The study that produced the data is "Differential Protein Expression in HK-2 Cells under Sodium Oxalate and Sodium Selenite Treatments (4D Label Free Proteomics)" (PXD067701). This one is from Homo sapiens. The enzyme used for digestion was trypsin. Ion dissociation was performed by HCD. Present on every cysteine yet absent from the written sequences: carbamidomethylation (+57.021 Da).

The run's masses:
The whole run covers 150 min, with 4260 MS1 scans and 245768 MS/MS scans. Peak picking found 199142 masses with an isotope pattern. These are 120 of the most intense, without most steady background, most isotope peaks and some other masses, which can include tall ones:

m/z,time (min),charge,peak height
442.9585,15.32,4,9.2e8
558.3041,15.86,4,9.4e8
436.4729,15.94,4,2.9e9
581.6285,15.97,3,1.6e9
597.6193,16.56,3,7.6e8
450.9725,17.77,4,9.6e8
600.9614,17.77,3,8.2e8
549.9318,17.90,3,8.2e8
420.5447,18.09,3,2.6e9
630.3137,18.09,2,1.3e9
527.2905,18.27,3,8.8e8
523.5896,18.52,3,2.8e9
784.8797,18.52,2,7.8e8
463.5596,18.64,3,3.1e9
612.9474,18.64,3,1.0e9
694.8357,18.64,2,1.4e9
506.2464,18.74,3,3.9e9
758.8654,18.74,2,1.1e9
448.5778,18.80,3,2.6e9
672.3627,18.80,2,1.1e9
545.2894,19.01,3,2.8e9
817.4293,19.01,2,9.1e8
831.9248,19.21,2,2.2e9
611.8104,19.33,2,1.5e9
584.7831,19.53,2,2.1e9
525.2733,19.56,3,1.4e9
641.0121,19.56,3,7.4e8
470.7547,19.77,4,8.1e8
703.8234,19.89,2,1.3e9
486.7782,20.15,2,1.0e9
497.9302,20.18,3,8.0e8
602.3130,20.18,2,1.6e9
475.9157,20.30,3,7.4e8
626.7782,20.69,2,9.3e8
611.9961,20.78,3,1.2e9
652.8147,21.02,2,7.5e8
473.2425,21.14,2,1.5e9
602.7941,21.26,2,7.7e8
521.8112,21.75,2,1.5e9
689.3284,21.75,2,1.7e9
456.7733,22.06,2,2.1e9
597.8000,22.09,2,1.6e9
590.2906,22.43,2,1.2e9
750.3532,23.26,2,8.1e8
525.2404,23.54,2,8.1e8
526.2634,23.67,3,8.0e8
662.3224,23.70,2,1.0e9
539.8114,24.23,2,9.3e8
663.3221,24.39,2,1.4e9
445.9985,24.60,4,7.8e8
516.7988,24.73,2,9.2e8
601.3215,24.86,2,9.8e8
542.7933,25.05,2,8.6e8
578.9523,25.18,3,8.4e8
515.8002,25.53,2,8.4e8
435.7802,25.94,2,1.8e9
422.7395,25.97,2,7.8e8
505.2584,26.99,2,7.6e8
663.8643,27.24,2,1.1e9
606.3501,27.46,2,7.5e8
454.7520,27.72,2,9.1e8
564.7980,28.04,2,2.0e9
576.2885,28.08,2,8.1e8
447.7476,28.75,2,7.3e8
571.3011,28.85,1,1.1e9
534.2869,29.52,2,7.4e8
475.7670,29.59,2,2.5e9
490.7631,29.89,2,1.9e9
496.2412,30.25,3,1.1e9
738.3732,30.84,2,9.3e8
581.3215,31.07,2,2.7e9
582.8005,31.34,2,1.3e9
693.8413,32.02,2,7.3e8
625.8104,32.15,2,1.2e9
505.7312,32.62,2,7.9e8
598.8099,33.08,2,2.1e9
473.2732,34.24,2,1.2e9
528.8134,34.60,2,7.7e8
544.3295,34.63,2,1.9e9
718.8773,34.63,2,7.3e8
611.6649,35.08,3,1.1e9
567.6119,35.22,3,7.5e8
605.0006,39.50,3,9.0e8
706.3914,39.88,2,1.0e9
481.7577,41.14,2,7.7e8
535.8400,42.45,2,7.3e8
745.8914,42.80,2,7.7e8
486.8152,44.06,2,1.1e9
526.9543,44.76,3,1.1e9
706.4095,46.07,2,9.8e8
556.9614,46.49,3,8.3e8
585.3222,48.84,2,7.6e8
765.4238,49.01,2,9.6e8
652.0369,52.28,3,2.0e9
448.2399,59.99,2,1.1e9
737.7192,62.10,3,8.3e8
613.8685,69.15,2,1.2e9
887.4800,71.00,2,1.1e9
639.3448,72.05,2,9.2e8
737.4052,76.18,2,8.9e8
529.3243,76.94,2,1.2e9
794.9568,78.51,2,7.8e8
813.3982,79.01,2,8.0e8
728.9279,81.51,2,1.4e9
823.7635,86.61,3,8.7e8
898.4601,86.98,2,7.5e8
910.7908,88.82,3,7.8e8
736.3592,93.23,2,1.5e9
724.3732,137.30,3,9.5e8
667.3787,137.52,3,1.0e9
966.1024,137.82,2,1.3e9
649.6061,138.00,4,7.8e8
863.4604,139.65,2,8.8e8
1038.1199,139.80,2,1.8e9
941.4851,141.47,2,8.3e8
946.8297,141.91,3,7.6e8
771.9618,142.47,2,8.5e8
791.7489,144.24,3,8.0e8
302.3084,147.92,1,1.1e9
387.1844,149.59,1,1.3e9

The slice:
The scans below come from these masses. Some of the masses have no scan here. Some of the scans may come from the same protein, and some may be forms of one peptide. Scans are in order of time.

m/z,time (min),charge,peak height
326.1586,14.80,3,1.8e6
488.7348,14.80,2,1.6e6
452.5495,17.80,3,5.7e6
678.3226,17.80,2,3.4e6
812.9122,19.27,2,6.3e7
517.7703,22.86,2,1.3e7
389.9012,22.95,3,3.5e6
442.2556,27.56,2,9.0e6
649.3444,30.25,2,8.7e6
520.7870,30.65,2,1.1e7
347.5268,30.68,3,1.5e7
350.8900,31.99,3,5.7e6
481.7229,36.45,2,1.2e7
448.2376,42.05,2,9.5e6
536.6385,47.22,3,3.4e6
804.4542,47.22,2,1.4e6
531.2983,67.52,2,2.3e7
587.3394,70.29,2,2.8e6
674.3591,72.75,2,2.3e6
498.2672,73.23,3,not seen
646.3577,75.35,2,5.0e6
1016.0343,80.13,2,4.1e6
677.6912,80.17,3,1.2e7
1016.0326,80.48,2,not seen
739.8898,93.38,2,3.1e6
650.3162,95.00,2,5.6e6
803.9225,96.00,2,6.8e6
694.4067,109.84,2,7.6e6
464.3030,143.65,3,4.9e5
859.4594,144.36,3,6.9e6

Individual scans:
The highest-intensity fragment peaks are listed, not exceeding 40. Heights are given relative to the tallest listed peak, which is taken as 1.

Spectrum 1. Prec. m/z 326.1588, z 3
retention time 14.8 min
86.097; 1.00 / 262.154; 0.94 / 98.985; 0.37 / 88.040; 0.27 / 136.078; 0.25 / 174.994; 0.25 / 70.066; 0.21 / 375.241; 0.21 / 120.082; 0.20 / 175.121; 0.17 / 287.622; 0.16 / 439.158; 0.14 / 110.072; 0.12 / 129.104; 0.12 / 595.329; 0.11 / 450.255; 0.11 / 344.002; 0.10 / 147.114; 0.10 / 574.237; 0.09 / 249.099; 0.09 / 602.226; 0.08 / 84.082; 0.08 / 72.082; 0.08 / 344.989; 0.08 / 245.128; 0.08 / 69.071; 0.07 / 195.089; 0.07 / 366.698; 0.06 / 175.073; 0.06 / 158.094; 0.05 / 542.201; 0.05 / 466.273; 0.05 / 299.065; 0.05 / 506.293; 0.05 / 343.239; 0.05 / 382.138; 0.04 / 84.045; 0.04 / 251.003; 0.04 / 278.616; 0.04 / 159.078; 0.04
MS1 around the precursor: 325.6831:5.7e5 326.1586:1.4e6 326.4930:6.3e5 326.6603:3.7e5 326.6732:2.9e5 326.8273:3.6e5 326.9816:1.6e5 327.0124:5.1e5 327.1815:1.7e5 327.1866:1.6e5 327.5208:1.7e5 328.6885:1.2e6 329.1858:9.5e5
Best candidate: DEHGYISR
Confidence in the match: 99%
Fragment ions: 175.12: y1 +R; 262.15: y2 +S; 375.24: y3 +I; 595.33: y5 +GY; 366.70: y6^2 +H; 382.14: b3 +DEH; 439.16: b4 +G; 602.23: b5 +Y; 158.09: y1-17; 245.13: y2-17; 88.04: a1; 195.09: int. HG; 84.05: Imm-E-18; 86.10: Imm-L/I; 110.07: Imm-H; 136.08: Imm-Y

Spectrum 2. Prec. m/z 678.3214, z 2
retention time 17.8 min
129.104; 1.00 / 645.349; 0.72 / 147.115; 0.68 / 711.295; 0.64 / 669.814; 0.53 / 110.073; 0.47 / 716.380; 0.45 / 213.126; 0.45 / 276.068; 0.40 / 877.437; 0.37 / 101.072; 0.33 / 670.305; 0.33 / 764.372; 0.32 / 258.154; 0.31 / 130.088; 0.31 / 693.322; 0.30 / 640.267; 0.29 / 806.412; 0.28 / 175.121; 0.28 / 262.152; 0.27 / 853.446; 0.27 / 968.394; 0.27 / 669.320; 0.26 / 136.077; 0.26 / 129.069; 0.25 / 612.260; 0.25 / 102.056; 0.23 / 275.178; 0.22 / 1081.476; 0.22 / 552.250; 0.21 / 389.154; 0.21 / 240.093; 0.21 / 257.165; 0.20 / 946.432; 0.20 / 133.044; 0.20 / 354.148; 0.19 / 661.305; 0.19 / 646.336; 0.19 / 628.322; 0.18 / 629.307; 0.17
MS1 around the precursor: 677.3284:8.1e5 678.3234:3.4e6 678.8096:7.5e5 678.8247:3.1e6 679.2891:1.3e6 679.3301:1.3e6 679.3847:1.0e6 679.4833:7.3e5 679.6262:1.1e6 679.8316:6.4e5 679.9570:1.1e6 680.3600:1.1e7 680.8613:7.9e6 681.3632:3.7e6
Best candidate: CDLNHAPCIQK
Confidence in the match: 99%
Fragment ions: 147.12: y1 +K; 275.18: y2 +Q; 645.35: y5 +PCI; 716.38: y6 +A; 853.45: y7 +H; 276.07: b2 +CD; 389.15: b3 +L; 711.30: b6 +NHA; 968.39: b8 +PC; 1081.48: b9 +I; 129.10: y1-18; 130.09: y1-17; 257.17: y2-18; 628.32: y5-17; 133.04: a1; 669.32: p-18^2; 669.81: p-17^2; 101.07: Imm-Q; 110.07: Imm-H

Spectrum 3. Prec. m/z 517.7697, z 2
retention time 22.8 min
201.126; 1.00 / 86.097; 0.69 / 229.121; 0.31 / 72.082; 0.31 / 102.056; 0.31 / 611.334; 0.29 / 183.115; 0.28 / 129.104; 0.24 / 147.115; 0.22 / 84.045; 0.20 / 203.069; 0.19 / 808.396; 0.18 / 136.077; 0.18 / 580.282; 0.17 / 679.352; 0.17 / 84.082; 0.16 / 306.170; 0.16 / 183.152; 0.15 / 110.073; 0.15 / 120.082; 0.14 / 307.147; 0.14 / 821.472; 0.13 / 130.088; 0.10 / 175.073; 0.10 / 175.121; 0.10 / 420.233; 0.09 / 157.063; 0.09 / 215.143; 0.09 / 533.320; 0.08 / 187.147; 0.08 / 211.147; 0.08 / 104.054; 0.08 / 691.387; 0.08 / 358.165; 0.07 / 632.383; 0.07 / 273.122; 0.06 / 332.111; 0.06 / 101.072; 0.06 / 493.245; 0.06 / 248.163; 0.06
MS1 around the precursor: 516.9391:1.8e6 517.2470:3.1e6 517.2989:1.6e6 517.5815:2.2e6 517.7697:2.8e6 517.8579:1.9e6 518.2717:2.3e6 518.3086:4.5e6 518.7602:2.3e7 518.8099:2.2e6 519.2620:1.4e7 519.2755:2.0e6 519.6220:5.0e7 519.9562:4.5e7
Best candidate: SDEAVILCK
Confidence in the match: 99%
Fragment ions: 147.12: y1 +K; 307.15: y2 +C; 420.23: y3 +L; 533.32: y4 +I; 632.38: y5 +V; 203.07: b2 +SD; 332.11: b3 +E; 129.10: y1-18; 130.09: y1-17; 175.07: a2; 72.08: Imm-V; 84.05: Imm-E-18; 84.08: Imm-K-17; 86.10: Imm-L/I; 102.06: Imm-E

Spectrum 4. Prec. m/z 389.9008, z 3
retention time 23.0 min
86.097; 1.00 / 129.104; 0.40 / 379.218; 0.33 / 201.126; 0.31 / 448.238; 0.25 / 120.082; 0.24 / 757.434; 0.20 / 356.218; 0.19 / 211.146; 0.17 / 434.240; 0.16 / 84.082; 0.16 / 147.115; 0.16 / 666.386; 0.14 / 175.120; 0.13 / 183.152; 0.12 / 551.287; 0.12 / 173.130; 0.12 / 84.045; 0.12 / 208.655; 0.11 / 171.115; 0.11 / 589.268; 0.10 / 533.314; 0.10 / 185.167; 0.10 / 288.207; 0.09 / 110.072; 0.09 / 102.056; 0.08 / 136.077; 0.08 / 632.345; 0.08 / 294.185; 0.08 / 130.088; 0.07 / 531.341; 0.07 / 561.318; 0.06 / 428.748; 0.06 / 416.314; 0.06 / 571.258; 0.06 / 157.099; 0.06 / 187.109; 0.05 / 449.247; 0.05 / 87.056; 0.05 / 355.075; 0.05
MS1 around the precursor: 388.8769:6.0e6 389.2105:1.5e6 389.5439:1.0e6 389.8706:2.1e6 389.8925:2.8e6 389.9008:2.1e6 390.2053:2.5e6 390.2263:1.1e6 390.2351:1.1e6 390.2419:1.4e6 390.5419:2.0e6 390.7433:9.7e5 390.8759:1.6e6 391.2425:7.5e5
Best candidate: TPLVPEDLRK
Confidence in the match: 80%
Other candidates: none of these, 20%
Fragment ions: 147.12: y1 +K; 208.66: y3^2 +LR; 757.43: y6 +PED; 379.22: y6^2; 356.22: y9^3 +PLV; 129.10: y1-18; 130.09: y1-17; 294.19: b3-18; 171.12: a2; 84.05: Imm-E-18; 84.08: Imm-K-17; 86.10: Imm-L/I; 102.06: Imm-E

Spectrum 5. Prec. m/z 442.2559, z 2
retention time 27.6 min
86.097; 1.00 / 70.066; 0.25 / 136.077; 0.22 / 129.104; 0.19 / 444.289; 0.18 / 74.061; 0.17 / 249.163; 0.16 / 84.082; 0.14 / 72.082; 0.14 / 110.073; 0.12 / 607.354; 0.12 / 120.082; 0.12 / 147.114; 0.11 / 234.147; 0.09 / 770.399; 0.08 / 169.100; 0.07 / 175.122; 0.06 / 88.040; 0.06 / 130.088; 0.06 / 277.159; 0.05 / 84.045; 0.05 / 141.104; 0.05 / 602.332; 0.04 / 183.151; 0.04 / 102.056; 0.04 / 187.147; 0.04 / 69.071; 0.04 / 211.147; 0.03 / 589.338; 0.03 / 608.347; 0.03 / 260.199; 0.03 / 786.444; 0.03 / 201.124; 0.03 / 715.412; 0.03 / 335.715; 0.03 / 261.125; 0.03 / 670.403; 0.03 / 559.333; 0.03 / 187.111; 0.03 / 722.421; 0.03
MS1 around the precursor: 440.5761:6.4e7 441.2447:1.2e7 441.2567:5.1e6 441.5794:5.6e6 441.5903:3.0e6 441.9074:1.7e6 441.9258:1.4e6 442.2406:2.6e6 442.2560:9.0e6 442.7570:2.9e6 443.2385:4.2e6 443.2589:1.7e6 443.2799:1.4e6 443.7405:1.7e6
Best candidate: IYYPLSK
Confidence in the match: 98%
Fragment ions: 147.11: y1 +K; 234.15: y2 +S; 444.29: y4 +PL; 607.35: y5 +Y; 277.16: b2 +IY; 129.10: y1-18; 130.09: y1-17; 589.34: y5-18; 249.16: a2; 183.15: int. PL-28; 201.12: int. LS; 211.15: int. PL; 261.13: int. YP; 70.07: Imm-P; 84.08: Imm-K-17; 86.10: Imm-L/I; 136.08: Imm-Y

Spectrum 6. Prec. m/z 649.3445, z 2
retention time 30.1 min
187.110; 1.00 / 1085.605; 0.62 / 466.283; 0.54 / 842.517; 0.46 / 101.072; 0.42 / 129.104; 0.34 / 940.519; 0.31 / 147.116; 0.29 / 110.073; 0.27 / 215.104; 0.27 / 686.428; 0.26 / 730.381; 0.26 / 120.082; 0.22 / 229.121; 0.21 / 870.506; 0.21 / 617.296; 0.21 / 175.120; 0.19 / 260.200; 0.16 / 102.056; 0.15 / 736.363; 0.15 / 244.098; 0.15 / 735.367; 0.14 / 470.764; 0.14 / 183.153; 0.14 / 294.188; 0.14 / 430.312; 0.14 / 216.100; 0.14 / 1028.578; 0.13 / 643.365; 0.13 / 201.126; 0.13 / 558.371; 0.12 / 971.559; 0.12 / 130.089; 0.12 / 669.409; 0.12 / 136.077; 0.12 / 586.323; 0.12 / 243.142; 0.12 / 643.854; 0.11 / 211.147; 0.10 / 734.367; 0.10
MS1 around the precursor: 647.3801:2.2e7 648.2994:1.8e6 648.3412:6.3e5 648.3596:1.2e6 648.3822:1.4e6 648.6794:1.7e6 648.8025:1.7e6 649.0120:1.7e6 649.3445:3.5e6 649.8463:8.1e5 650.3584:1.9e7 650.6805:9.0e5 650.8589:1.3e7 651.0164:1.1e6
Best candidate: IDEPIIEEPSR
Confidence in the match: 99%
Fragment ions: 175.12: y1 +R; 617.30: y5; 730.38: y6 +I; 940.52: y8 +PI; 470.76: y8^2; 229.12: b2 +ID; 201.13: a2; 102.06: Imm-E

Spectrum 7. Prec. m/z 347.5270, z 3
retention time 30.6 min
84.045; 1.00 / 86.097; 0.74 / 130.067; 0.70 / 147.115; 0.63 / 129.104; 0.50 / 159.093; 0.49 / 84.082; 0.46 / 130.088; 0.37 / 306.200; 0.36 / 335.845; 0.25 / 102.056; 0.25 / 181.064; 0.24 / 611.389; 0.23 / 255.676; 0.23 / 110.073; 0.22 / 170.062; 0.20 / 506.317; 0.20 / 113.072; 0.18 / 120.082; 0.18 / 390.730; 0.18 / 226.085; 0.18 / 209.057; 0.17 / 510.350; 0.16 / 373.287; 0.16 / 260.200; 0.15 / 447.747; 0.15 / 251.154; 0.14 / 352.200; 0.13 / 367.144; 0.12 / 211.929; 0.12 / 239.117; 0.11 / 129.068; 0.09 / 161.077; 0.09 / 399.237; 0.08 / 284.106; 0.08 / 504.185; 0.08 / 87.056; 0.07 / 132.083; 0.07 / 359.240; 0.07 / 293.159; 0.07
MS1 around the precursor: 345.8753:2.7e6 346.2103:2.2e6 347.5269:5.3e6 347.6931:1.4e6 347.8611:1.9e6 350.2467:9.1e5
Best candidate: ENWTHLLK
Confidence in the match: 99%
Fragment ions: 147.12: y1 +K; 260.20: y2 +L; 373.29: y3 +L; 510.35: y4 +H; 255.68: y4^2; 611.39: y5 +T; 306.20: y5^2; 399.24: y6^2 +W; 129.10: y1-18; 130.09: y1-17; 390.73: y6-17^2; 447.75: y7-17^2; 226.09: b2-18; 102.06: a1; 239.12: int. TH; 251.15: int. HL; 352.20: int. THL; 84.05: Imm-E-18; 84.08: Imm-K-17; 86.10: Imm-L/I; 87.06: Imm-N; 110.07: Imm-H; 159.09: Imm-W

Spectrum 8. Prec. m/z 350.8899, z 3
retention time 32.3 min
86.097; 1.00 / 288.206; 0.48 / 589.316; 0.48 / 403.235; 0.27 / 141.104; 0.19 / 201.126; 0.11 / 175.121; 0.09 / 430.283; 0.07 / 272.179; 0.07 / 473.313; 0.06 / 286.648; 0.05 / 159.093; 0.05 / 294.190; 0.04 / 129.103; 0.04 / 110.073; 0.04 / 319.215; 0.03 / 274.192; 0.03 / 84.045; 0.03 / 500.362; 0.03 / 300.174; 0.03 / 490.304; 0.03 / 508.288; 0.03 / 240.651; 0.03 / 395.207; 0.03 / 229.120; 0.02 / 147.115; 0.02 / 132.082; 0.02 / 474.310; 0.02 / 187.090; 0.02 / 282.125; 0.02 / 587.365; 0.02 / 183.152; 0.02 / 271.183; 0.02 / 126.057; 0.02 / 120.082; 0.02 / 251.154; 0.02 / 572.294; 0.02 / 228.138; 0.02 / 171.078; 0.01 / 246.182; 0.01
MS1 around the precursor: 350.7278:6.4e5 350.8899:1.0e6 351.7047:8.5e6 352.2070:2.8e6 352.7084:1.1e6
Best candidate: SGHLLLGVVR
Confidence in the match: 50%
Other candidates: none of these, 50%
Fragment ions: 175.12: y1 +R; 274.19: y2 +V; 430.28: y4 +GV; 272.18: y5^2 +L; 282.13: b3 +SGH; 395.21: b4 +L; 508.29: b5 +L; 86.10: Imm-L/I; 110.07: Imm-H

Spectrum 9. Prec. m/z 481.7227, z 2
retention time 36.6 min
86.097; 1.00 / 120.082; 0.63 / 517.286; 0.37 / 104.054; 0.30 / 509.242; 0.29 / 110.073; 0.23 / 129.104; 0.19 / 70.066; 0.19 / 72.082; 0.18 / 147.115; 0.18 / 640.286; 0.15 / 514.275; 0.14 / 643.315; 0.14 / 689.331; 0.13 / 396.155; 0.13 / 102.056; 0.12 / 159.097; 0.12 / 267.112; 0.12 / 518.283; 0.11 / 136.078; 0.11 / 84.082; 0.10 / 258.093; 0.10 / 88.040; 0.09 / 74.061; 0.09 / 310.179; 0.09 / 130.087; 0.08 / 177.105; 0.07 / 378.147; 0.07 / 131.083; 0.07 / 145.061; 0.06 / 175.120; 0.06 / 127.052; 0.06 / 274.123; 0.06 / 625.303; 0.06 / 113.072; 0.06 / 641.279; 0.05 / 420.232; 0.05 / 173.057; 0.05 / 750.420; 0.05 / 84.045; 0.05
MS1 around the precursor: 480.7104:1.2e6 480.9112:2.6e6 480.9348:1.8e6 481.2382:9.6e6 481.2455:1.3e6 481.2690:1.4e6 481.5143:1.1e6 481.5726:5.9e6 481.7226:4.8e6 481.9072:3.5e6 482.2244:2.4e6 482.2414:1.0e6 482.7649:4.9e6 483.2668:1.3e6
Best candidate: DGFEGFYK
Confidence in the match: 90%
Fragment ions: 147.12: y1 +K; 310.18: y2 +Y; 514.28: y4 +GF; 643.32: y5 +E; 173.06: b2 +DG; 129.10: y1-18; 130.09: y1-17; 625.30: y5-18; 88.04: a1; 145.06: a2; 84.05: Imm-E-18; 84.08: Imm-K-17; 102.06: Imm-E; 120.08: Imm-F; 136.08: Imm-Y

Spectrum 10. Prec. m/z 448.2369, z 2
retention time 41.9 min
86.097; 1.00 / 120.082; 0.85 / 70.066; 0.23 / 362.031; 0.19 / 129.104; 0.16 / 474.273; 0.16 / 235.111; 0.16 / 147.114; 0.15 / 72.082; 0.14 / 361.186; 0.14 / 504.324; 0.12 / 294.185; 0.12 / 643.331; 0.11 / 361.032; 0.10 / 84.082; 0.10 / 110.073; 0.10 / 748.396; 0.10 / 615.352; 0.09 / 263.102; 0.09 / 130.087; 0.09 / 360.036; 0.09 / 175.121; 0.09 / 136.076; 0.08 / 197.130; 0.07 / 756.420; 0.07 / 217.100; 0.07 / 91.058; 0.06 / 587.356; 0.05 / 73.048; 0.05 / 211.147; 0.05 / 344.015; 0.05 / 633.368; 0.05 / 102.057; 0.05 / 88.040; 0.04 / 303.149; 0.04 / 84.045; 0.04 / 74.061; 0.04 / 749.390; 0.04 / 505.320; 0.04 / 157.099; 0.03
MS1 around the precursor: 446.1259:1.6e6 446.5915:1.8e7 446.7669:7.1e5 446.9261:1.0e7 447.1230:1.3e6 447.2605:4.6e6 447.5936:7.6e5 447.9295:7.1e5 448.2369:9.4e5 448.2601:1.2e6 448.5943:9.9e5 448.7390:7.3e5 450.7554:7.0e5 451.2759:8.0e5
Best candidate: FDEPLFK
Confidence in the match: 99%
Fragment ions: 147.11: y1 +K; 294.19: y2 +F; 504.32: y4 +PL; 633.37: y5 +E; 748.40: y6 +D; 129.10: y1-18; 130.09: y1-17; 615.35: y5-18; 235.11: a2; 211.15: int. PL; 70.07: Imm-P; 84.05: Imm-E-18; 84.08: Imm-K-17; 86.10: Imm-L/I; 88.04: Imm-D; 102.06: Imm-E; 120.08: Imm-F

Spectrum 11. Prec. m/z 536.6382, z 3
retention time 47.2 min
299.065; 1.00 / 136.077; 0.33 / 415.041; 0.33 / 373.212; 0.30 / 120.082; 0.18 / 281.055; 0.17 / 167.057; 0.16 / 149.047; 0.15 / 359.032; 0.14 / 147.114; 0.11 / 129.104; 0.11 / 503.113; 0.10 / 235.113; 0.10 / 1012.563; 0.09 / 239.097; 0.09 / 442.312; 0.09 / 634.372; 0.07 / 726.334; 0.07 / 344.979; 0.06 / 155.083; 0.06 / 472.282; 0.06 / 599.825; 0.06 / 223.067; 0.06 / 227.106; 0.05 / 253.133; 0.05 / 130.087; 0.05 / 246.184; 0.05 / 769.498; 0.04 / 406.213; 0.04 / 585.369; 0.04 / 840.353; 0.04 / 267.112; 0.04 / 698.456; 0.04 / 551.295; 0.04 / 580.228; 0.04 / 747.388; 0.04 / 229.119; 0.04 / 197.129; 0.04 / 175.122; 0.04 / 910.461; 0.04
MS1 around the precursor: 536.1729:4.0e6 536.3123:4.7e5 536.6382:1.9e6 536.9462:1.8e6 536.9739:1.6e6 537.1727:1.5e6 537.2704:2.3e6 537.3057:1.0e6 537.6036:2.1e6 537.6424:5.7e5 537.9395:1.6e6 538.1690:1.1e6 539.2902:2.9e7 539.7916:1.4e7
Best candidate: YPAHEQIALLVPEK
Confidence in the match: 99%
Fragment ions: 147.11: y1 +K; 373.21: y3 +PE; 472.28: y4 +V; 585.37: y5 +L; 698.46: y6 +L; 769.50: y7 +A; 235.11: b4^2; 726.33: b6 +EQ; 910.46: b8 +IA; 129.10: y1-18; 130.09: y1-17; 136.08: Imm-Y

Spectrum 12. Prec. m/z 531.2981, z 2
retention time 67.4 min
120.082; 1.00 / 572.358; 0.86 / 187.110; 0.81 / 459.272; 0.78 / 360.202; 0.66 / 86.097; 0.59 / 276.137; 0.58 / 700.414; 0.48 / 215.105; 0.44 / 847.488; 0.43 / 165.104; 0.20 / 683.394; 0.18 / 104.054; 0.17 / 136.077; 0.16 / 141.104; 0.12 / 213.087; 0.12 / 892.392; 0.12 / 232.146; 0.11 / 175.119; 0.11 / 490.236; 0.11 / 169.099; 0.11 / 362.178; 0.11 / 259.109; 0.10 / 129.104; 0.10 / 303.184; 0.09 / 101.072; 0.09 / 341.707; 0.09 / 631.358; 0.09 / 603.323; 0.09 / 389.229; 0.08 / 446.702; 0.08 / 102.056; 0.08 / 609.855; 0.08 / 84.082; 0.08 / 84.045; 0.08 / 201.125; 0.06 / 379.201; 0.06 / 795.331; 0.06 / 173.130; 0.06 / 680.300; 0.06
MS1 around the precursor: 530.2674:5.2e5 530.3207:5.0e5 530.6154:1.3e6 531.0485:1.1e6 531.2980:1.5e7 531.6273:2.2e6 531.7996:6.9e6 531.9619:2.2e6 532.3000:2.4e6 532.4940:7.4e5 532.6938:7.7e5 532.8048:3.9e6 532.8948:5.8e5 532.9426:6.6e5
Best candidate: DVFQLVGAGR
Confidence in the match: 99%
Fragment ions: 175.12: y1 +R; 232.15: y2 +G; 303.18: y3 +A; 360.20: y4 +G; 459.27: y5 +V; 572.36: y6 +L; 700.41: y7 +Q; 847.49: y8 +F; 215.11: b2 +DV; 362.18: b3 +F; 490.24: b4 +Q; 603.32: b5 +L; 683.39: y7-17; 187.11: a2; 276.14: int. FQ; 84.05: Imm-Q-17; 86.10: Imm-L/I; 101.07: Imm-Q; 120.08: Imm-F

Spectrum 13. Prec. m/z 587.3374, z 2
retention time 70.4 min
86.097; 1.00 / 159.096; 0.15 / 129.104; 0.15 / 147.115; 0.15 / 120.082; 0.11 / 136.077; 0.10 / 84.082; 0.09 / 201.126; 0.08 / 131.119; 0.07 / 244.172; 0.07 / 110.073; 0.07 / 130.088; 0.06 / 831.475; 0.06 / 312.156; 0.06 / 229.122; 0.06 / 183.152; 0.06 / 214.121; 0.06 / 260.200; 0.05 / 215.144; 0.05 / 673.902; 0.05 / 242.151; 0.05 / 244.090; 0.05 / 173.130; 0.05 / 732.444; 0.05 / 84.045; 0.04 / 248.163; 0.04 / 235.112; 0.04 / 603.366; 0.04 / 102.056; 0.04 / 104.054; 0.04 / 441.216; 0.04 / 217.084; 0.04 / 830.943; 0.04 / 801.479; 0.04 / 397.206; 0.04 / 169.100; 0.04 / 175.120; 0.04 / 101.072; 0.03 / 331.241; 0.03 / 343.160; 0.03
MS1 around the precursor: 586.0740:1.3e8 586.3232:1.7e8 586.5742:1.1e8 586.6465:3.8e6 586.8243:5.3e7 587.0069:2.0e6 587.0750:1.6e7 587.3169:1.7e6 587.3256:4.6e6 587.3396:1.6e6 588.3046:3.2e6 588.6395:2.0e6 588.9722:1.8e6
Best candidate: VNEVELLVMK
Confidence in the match: 30%
Other candidates: none of these, 70%
Fragment ions: 147.12: y1 +K; 732.44: y6; 214.12: b2 +VN; 343.16: b3 +E; 129.10: y1-18; 130.09: y1-17; 84.05: Imm-E-18; 84.08: Imm-K-17; 86.10: Imm-L/I; 102.06: Imm-E; 104.05: Imm-M

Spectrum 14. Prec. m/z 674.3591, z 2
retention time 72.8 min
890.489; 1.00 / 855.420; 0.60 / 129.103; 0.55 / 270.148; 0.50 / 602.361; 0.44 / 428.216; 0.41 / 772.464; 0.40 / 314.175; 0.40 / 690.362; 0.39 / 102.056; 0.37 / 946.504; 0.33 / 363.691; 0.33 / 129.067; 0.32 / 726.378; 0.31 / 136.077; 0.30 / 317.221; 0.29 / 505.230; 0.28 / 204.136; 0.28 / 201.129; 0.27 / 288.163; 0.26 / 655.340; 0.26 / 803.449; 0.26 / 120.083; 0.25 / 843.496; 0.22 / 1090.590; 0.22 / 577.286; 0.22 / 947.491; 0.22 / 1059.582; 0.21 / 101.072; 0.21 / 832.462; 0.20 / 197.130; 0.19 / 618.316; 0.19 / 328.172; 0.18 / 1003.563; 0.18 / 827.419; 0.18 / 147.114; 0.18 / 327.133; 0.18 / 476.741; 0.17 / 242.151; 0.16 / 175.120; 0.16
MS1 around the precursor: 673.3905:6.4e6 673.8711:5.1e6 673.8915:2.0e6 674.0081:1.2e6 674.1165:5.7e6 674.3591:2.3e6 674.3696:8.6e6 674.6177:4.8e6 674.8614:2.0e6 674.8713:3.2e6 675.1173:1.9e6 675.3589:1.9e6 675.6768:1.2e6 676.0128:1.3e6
Best candidate: GAESISLLELCR
Confidence in the match: 99%
Fragment ions: 175.12: y1 +R; 577.29: y4 +ELC; 690.36: y5 +L; 803.45: y6 +L; 890.49: y7 +S; 1003.56: y8 +I; 1090.59: y9 +S; 129.07: b2 +GA; 327.13: b4-18; 101.07: a2; 102.06: Imm-E

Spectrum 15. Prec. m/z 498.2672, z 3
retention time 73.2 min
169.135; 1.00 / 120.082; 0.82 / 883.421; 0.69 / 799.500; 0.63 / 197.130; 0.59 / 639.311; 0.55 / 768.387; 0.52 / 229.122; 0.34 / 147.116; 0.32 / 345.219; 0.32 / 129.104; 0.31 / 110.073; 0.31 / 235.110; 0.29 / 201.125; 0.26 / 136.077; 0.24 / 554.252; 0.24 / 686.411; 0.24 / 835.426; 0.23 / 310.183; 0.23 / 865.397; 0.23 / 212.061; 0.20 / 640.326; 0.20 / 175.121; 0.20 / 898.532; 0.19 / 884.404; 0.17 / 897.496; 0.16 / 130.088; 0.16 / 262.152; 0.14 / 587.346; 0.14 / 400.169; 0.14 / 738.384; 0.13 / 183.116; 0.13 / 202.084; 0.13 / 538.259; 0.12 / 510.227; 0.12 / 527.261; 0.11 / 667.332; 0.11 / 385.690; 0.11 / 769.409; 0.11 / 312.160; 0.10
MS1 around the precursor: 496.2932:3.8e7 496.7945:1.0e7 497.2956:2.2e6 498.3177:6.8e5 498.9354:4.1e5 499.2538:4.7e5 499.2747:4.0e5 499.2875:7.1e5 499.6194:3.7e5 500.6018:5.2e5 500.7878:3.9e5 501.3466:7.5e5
Best candidate: SNEITIPVTFESR
Confidence in the match: 99%
Fragment ions: 175.12: y1 +R; 262.15: y2 +S; 538.26: y4 +FE; 639.31: y5 +T; 738.38: y6 +V; 835.43: y7 +P; 202.08: b2 +SN; 640.33: b6-18; 120.08: Imm-F

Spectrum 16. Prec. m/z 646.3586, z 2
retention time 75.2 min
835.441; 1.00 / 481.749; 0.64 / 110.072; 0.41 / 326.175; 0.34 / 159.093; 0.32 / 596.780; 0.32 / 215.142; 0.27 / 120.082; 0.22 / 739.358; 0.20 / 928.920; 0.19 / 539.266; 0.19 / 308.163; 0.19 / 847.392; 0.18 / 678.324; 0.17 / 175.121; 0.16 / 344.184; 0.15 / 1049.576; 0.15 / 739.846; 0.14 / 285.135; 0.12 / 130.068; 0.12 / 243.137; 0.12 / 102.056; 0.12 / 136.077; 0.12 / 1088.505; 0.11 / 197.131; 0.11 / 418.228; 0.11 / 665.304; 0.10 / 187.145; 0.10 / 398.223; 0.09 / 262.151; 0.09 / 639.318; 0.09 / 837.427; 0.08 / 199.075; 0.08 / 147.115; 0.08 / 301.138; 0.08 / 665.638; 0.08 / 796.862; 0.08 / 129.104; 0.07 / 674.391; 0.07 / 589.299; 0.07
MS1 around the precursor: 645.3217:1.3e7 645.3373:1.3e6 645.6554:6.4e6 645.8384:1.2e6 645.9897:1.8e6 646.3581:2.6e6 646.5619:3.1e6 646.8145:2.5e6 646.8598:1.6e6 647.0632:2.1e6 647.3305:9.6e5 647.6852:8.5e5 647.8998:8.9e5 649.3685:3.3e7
Compared with scan 15, this peptide measures about 201.08 Da lighter. The peaks in common include that scan's y1, y2, y5 and y7.
Best candidate: EITIPVTFESR
Confidence in the match: 99%
Fragment ions: 175.12: y1 +R; 262.15: y2 +S; 639.32: y5 +TFE; 835.44: y7 +PV; 418.23: y7^2; 1049.58: y9 +TI; 243.14: b2 +EI; 344.18: b3 +T; 326.18: b3-18; 102.06: a1; 215.14: a2; 120.08: Imm-F

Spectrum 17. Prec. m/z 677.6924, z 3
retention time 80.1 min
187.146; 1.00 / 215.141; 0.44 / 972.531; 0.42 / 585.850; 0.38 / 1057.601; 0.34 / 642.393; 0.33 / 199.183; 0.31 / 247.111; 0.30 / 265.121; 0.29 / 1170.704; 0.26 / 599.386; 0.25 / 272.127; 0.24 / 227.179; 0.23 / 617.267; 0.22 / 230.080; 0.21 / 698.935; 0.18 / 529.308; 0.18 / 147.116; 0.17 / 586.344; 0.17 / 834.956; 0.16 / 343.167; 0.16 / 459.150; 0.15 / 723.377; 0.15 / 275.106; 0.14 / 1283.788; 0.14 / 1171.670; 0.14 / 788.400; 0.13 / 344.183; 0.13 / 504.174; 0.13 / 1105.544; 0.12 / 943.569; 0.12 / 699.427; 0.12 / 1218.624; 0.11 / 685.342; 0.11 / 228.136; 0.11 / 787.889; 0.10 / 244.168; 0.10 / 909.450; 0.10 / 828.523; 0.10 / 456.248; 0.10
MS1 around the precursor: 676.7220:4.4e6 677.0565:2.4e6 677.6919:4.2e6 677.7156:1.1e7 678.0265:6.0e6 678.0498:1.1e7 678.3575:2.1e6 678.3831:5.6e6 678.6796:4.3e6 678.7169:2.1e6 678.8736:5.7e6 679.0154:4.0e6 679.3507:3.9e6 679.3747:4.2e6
Best candidate: TIELEGGLLEDHFETTVK
Confidence in the match: 90%
Fragment ions: 147.12: y1 +K; 1105.54: y9; 1218.62: y10 +L; 723.38: y13^2 +GGL; 787.89: y14^2 +E; 215.14: b2 +TI; 344.18: b3 +E; 187.15: a2; 228.14: int. GGL

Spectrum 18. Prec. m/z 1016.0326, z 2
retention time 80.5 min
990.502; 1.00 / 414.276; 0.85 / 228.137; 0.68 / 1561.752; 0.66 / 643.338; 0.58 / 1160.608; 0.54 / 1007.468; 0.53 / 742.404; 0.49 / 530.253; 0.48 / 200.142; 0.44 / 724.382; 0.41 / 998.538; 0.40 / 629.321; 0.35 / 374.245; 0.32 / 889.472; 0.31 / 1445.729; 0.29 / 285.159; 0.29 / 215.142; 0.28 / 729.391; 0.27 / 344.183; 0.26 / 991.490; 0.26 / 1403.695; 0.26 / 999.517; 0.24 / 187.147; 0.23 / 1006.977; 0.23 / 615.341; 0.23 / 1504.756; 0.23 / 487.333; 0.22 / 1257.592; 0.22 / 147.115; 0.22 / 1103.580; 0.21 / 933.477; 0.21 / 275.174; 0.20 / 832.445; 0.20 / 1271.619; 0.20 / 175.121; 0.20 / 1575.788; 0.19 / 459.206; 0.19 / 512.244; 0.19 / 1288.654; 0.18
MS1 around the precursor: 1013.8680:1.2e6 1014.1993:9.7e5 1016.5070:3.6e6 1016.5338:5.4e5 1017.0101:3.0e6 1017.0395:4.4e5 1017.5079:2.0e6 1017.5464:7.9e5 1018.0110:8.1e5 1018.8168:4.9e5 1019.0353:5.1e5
Same neutral mass as scan 17, at another charge and at about the same time. Shared peaks include that scan's b2, b3 and y1.
Best candidate: TIELEGGLLEDHFETTVK
Confidence in the match: 90%
Fragment ions: 147.12: y1 +K; 724.38: y6; 1445.73: y13; 215.14: b2 +TI; 344.18: b3 +E; 643.34: b6 +LEG; 187.15: a2; 615.34: a6
Further peaks fit a co-eluting peptide: NIGWGTDQGIGGFGEEPGIK, 2+, precursor 1016.51. Ions: 228.14: b2; 285.16: b3; 414.28: y4; 933.48: y9; 990.50: y10; 1103.58: y11; 1160.61: y12; 1403.70: y14

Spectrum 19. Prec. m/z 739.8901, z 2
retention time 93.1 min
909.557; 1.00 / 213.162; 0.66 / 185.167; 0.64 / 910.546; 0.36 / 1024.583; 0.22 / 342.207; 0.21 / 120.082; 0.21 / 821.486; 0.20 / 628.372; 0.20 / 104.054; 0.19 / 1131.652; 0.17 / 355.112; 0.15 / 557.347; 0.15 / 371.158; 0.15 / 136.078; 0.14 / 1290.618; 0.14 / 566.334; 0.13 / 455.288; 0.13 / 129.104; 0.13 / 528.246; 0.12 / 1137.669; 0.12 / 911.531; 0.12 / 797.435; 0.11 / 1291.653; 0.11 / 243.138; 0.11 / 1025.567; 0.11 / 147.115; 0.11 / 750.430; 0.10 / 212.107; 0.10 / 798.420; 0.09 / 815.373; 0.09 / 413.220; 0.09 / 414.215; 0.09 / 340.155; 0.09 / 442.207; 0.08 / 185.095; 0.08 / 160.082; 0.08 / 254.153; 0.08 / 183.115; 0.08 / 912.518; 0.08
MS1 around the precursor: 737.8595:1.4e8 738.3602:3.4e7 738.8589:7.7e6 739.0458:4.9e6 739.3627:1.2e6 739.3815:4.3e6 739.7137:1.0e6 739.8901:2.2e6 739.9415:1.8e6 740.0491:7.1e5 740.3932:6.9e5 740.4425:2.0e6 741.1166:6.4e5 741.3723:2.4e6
Best candidate: MTDPNVALTFLEK
Confidence in the match: 75%
Other candidates: none of these, 25%
Fragment ions: 147.12: y1 +K; 821.49: y7; 1131.65: y10 +PNV; 566.33: y10^2; 129.10: y1-18; 104.05: Imm-M; 120.08: Imm-F

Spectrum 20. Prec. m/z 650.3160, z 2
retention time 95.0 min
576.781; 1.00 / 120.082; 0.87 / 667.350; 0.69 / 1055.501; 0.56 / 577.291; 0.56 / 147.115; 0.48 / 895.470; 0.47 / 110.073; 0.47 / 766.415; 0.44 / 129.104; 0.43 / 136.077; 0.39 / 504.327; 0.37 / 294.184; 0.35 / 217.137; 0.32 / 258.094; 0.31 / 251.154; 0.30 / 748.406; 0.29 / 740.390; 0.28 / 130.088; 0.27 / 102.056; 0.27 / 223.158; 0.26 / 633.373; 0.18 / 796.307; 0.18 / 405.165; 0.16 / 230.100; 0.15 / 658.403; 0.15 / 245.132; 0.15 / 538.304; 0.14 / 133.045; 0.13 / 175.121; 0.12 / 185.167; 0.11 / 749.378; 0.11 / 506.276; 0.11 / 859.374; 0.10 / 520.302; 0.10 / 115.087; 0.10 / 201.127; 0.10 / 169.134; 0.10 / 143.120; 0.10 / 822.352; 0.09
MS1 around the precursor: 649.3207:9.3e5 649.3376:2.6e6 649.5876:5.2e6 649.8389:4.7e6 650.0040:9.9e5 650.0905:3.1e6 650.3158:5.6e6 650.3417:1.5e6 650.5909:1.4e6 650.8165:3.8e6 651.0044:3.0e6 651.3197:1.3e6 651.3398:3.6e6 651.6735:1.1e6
Relative to scan 10, the neutral mass is about 404.16 Da heavier. Recurring here: scan 10's y1, y2, y4, y5 and y6.
Best candidate: FPCFDEPLFK
Confidence in the match: 99%
Fragment ions: 147.12: y1 +K; 294.18: y2 +F; 504.33: y4 +PL; 633.37: y5 +E; 748.41: y6 +D; 895.47: y7 +F; 1055.50: y8 +C; 576.78: y9^2 +P; 245.13: b2 +FP; 405.17: b3 +C; 796.31: b6 +FDE; 129.10: y1-18; 130.09: y1-17; 217.14: a2; 230.10: int. PC-28; 258.09: int. PC; 102.06: Imm-E; 120.08: Imm-F; 133.05: Imm-C(cam)

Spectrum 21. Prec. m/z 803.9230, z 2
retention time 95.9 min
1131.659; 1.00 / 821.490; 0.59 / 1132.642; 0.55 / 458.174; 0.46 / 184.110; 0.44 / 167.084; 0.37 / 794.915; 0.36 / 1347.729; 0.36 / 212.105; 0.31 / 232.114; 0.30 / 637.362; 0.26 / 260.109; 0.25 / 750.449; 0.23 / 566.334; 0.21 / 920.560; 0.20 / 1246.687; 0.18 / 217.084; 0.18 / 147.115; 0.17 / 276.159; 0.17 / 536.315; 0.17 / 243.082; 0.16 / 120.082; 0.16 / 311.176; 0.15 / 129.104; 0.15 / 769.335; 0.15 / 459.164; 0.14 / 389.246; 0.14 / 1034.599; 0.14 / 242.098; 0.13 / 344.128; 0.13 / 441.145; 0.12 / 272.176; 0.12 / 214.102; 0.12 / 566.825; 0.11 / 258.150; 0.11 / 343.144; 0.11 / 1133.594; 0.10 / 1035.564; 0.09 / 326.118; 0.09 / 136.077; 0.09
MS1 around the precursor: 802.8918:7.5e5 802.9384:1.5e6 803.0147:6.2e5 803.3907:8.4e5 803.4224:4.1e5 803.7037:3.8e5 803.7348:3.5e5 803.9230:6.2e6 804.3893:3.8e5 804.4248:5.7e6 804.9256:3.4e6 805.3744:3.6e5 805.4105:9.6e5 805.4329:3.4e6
Best candidate: QMTDPNVALTFLEK
Confidence in the match: 99%
Fragment ions: 147.12: y1 +K; 276.16: y2 +E; 389.25: y3 +L; 536.32: y4 +F; 637.36: y5 +T; 750.45: y6 +L; 821.49: y7 +A; 920.56: y8 +V; 1034.60: y9 +N; 1131.66: y10 +P; 566.33: y10^2; 1246.69: y11 +D; 1347.73: y12 +T; 260.11: b2 +QM; 129.10: y1-18; 258.15: y2-18; 242.10: b2-18; 243.08: b2-17; 343.14: b3-18; 344.13: b3-17; 458.17: b4-18; 459.16: b4-17; 769.34: b7-17; 232.11: a2; 794.92: p-18^2; 184.11: int. PN-28; 212.11: int. PN; 217.08: int. TD; 311.18: int. PNV; 120.08: Imm-F

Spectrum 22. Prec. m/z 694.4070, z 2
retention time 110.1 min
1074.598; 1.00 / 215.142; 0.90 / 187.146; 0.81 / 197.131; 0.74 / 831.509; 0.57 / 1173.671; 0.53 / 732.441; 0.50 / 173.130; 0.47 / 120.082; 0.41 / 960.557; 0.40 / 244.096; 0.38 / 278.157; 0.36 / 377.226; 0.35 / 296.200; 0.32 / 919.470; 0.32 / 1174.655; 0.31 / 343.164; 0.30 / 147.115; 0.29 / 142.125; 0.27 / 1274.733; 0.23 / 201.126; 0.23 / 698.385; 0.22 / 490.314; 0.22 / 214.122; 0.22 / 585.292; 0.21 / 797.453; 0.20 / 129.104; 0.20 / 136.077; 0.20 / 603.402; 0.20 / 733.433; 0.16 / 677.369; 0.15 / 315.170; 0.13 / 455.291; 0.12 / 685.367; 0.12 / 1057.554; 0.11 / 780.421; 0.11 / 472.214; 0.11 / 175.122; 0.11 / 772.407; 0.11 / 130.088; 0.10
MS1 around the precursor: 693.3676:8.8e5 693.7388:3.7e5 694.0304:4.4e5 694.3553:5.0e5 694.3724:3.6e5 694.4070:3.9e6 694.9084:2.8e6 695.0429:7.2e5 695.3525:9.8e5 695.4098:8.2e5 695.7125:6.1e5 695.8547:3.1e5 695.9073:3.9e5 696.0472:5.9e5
Best candidate: ITVNEVELLVMK
Confidence in the match: 99%
Fragment ions: 147.12: y1 +K; 278.16: y2 +M; 377.23: y3 +V; 490.31: y4 +L; 603.40: y5 +L; 732.44: y6 +E; 831.51: y7 +V; 960.56: y8 +E; 1074.60: y9 +N; 1173.67: y10 +V; 215.14: b2 +IT; 129.10: y1-18; 130.09: y1-17; 197.13: b2-18; 296.20: b3-18; 187.15: a2; 173.13: int. TV-28; 201.13: int. TV; 214.12: int. VN; 244.10: int. NE; 315.17: int. TVN; 343.16: int. VNE; 455.29: int. VELL

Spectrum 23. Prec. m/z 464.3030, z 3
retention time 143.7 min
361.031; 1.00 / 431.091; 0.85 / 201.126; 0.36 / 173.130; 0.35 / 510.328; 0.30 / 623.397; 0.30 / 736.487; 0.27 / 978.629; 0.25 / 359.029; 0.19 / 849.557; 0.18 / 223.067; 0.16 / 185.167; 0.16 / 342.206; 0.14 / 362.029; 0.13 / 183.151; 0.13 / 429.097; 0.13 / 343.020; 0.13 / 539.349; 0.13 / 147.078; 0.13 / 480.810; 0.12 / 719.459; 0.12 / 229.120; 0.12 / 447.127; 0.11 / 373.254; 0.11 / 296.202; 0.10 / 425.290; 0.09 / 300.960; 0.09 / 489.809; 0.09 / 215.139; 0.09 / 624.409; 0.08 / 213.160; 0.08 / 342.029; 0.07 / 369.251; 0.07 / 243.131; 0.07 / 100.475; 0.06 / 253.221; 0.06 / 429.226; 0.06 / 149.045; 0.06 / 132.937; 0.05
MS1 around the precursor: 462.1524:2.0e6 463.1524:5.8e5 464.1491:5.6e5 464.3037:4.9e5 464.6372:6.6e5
Best candidate: LSLVEIILHVVR
Confidence in the match: 99%
Fragment ions: 373.25: y3 +VVR; 623.40: y5 +LH; 736.49: y6 +I; 849.56: y7 +I; 425.29: y7^2; 489.81: y8^2 +E; 539.35: y9^2 +V; 201.13: b2 +LS; 719.46: y6-17; 480.81: y8-18^2; 296.20: b3-18; 173.13: a2; 342.21: int. LVE

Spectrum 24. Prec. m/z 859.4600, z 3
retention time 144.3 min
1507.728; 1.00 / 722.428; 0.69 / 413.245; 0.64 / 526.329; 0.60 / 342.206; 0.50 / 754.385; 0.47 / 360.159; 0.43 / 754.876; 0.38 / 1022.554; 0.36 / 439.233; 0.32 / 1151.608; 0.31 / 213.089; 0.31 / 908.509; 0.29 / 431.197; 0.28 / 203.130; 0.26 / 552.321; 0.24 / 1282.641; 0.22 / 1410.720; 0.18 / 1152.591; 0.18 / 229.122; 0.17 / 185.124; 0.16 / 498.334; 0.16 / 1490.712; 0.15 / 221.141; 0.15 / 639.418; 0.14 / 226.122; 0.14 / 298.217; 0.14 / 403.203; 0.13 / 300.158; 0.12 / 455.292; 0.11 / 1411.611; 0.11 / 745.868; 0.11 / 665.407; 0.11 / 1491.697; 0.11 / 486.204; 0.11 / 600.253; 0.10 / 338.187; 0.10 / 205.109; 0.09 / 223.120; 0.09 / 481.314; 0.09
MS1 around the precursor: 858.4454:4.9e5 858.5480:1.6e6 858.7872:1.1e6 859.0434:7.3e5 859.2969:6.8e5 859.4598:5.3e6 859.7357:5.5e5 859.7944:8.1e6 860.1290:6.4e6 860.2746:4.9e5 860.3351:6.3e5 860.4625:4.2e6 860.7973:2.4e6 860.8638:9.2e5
Best candidate: LDLIAIPDFAPGAMENWGLITYR
Confidence in the match: 99%
Fragment ions: 338.19: y2 +YR; 439.23: y3 +T; 552.32: y4 +I; 665.41: y5 +L; 722.43: y6 +G; 908.51: y7 +W; 1022.55: y8 +N; 1151.61: y9 +E; 1282.64: y10 +M; 754.39: y13^2 +PGA; 229.12: b2 +LD; 342.21: b3 +L; 455.29: b4 +I; 526.33: b5 +A; 639.42: b6 +I; 745.87: y13-17^2; 498.33: a5; 213.09: int. PD; 226.12: int. APG; 298.22: int. LIA; 360.16: int. PDF; 413.25: int. DLIA; 431.20: int. PDFA; 486.20: int. PGAME; 600.25: int. PGAMEN

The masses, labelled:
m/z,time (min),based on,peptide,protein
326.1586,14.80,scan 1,DEHGYISR,HSPB1
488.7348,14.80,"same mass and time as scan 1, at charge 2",DEHGYISR,HSPB1
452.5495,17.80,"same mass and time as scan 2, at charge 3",CDLNHAPCIQK,ERAP2
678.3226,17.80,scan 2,CDLNHAPCIQK,ERAP2
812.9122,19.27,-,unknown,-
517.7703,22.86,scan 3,SDEAVILCK,PSMD13
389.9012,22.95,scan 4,TPLVPEDLRK (uncertain),"RAD21, if the peptide is right"
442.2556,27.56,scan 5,IYYPLSK,ERAP2
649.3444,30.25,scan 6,IDEPIIEEPSR,RAD21
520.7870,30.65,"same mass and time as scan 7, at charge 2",ENWTHLLK,ERAP2
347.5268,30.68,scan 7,ENWTHLLK,ERAP2
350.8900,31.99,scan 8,SGHLLLGVVR (uncertain),"RAD21 (or a close relative), if the peptide is right"
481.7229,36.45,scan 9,DGFEGFYK,ERAP2
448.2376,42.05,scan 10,FDEPLFK,ERAP2
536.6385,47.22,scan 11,YPAHEQIALLVPEK,ERAP2
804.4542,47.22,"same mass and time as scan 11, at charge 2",YPAHEQIALLVPEK,ERAP2
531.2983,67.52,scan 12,DVFQLVGAGR,ERAP2
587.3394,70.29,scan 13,VNEVELLVMK (only a guess),"PSMD13, if the peptide is right"
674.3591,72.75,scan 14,GAESISLLELCR,RAD21
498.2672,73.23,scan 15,SNEITIPVTFESR,HSPB1
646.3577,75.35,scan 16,EITIPVTFESR,HSPB1
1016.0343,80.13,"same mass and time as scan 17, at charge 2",TIELEGGLLEDHFETTVK,ERAP2
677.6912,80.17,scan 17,TIELEGGLLEDHFETTVK,ERAP2
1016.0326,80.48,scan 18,TIELEGGLLEDHFETTVK,ERAP2
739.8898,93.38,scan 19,MTDPNVALTFLEK (uncertain),"PSMD13, if the peptide is right"
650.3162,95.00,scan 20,FPCFDEPLFK,ERAP2
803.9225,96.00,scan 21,QMTDPNVALTFLEK,PSMD13
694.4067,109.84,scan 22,ITVNEVELLVMK,PSMD13
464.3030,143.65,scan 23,LSLVEIILHVVR,PSMD13
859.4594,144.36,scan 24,LDLIAIPDFAPGAMENWGLITYR,ERAP2

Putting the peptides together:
- Scans 1, 15 and 16: 3 peptides of Heat shock protein beta-1 (HSPB1, P04792). These scans cover residues 129-136 and 176-188 of its 205 residues.
- Scans 2, 5, 7, 9, 10, 11, 12, 17, 18, 20 and 24: 10 peptides of Endoplasmic reticulum aminopeptidase 2 (ERAP2, Q6P179). These scans cover residues 142-155, 174-181, 208-217, 241-258, 316-345, 665-674, 759-769 and 878-885 of its 960 residues.
- Scans 3, 21, 22 and 23: 4 peptides of 26S proteasome non-ATPase regulatory subunit 13 (PSMD13, Q9UNM6). These scans cover residues 74-99, 107-115 and 302-313 of its 376 residues. Scans 13 and 19 may belong here too.
- Scans 6 and 14: 2 peptides of Double-strand-break repair protein rad21 homolog (RAD21, O60216). These scans cover residues 440-450 and 575-586 of its 631 residues. Scans 4 and 8 may belong here too.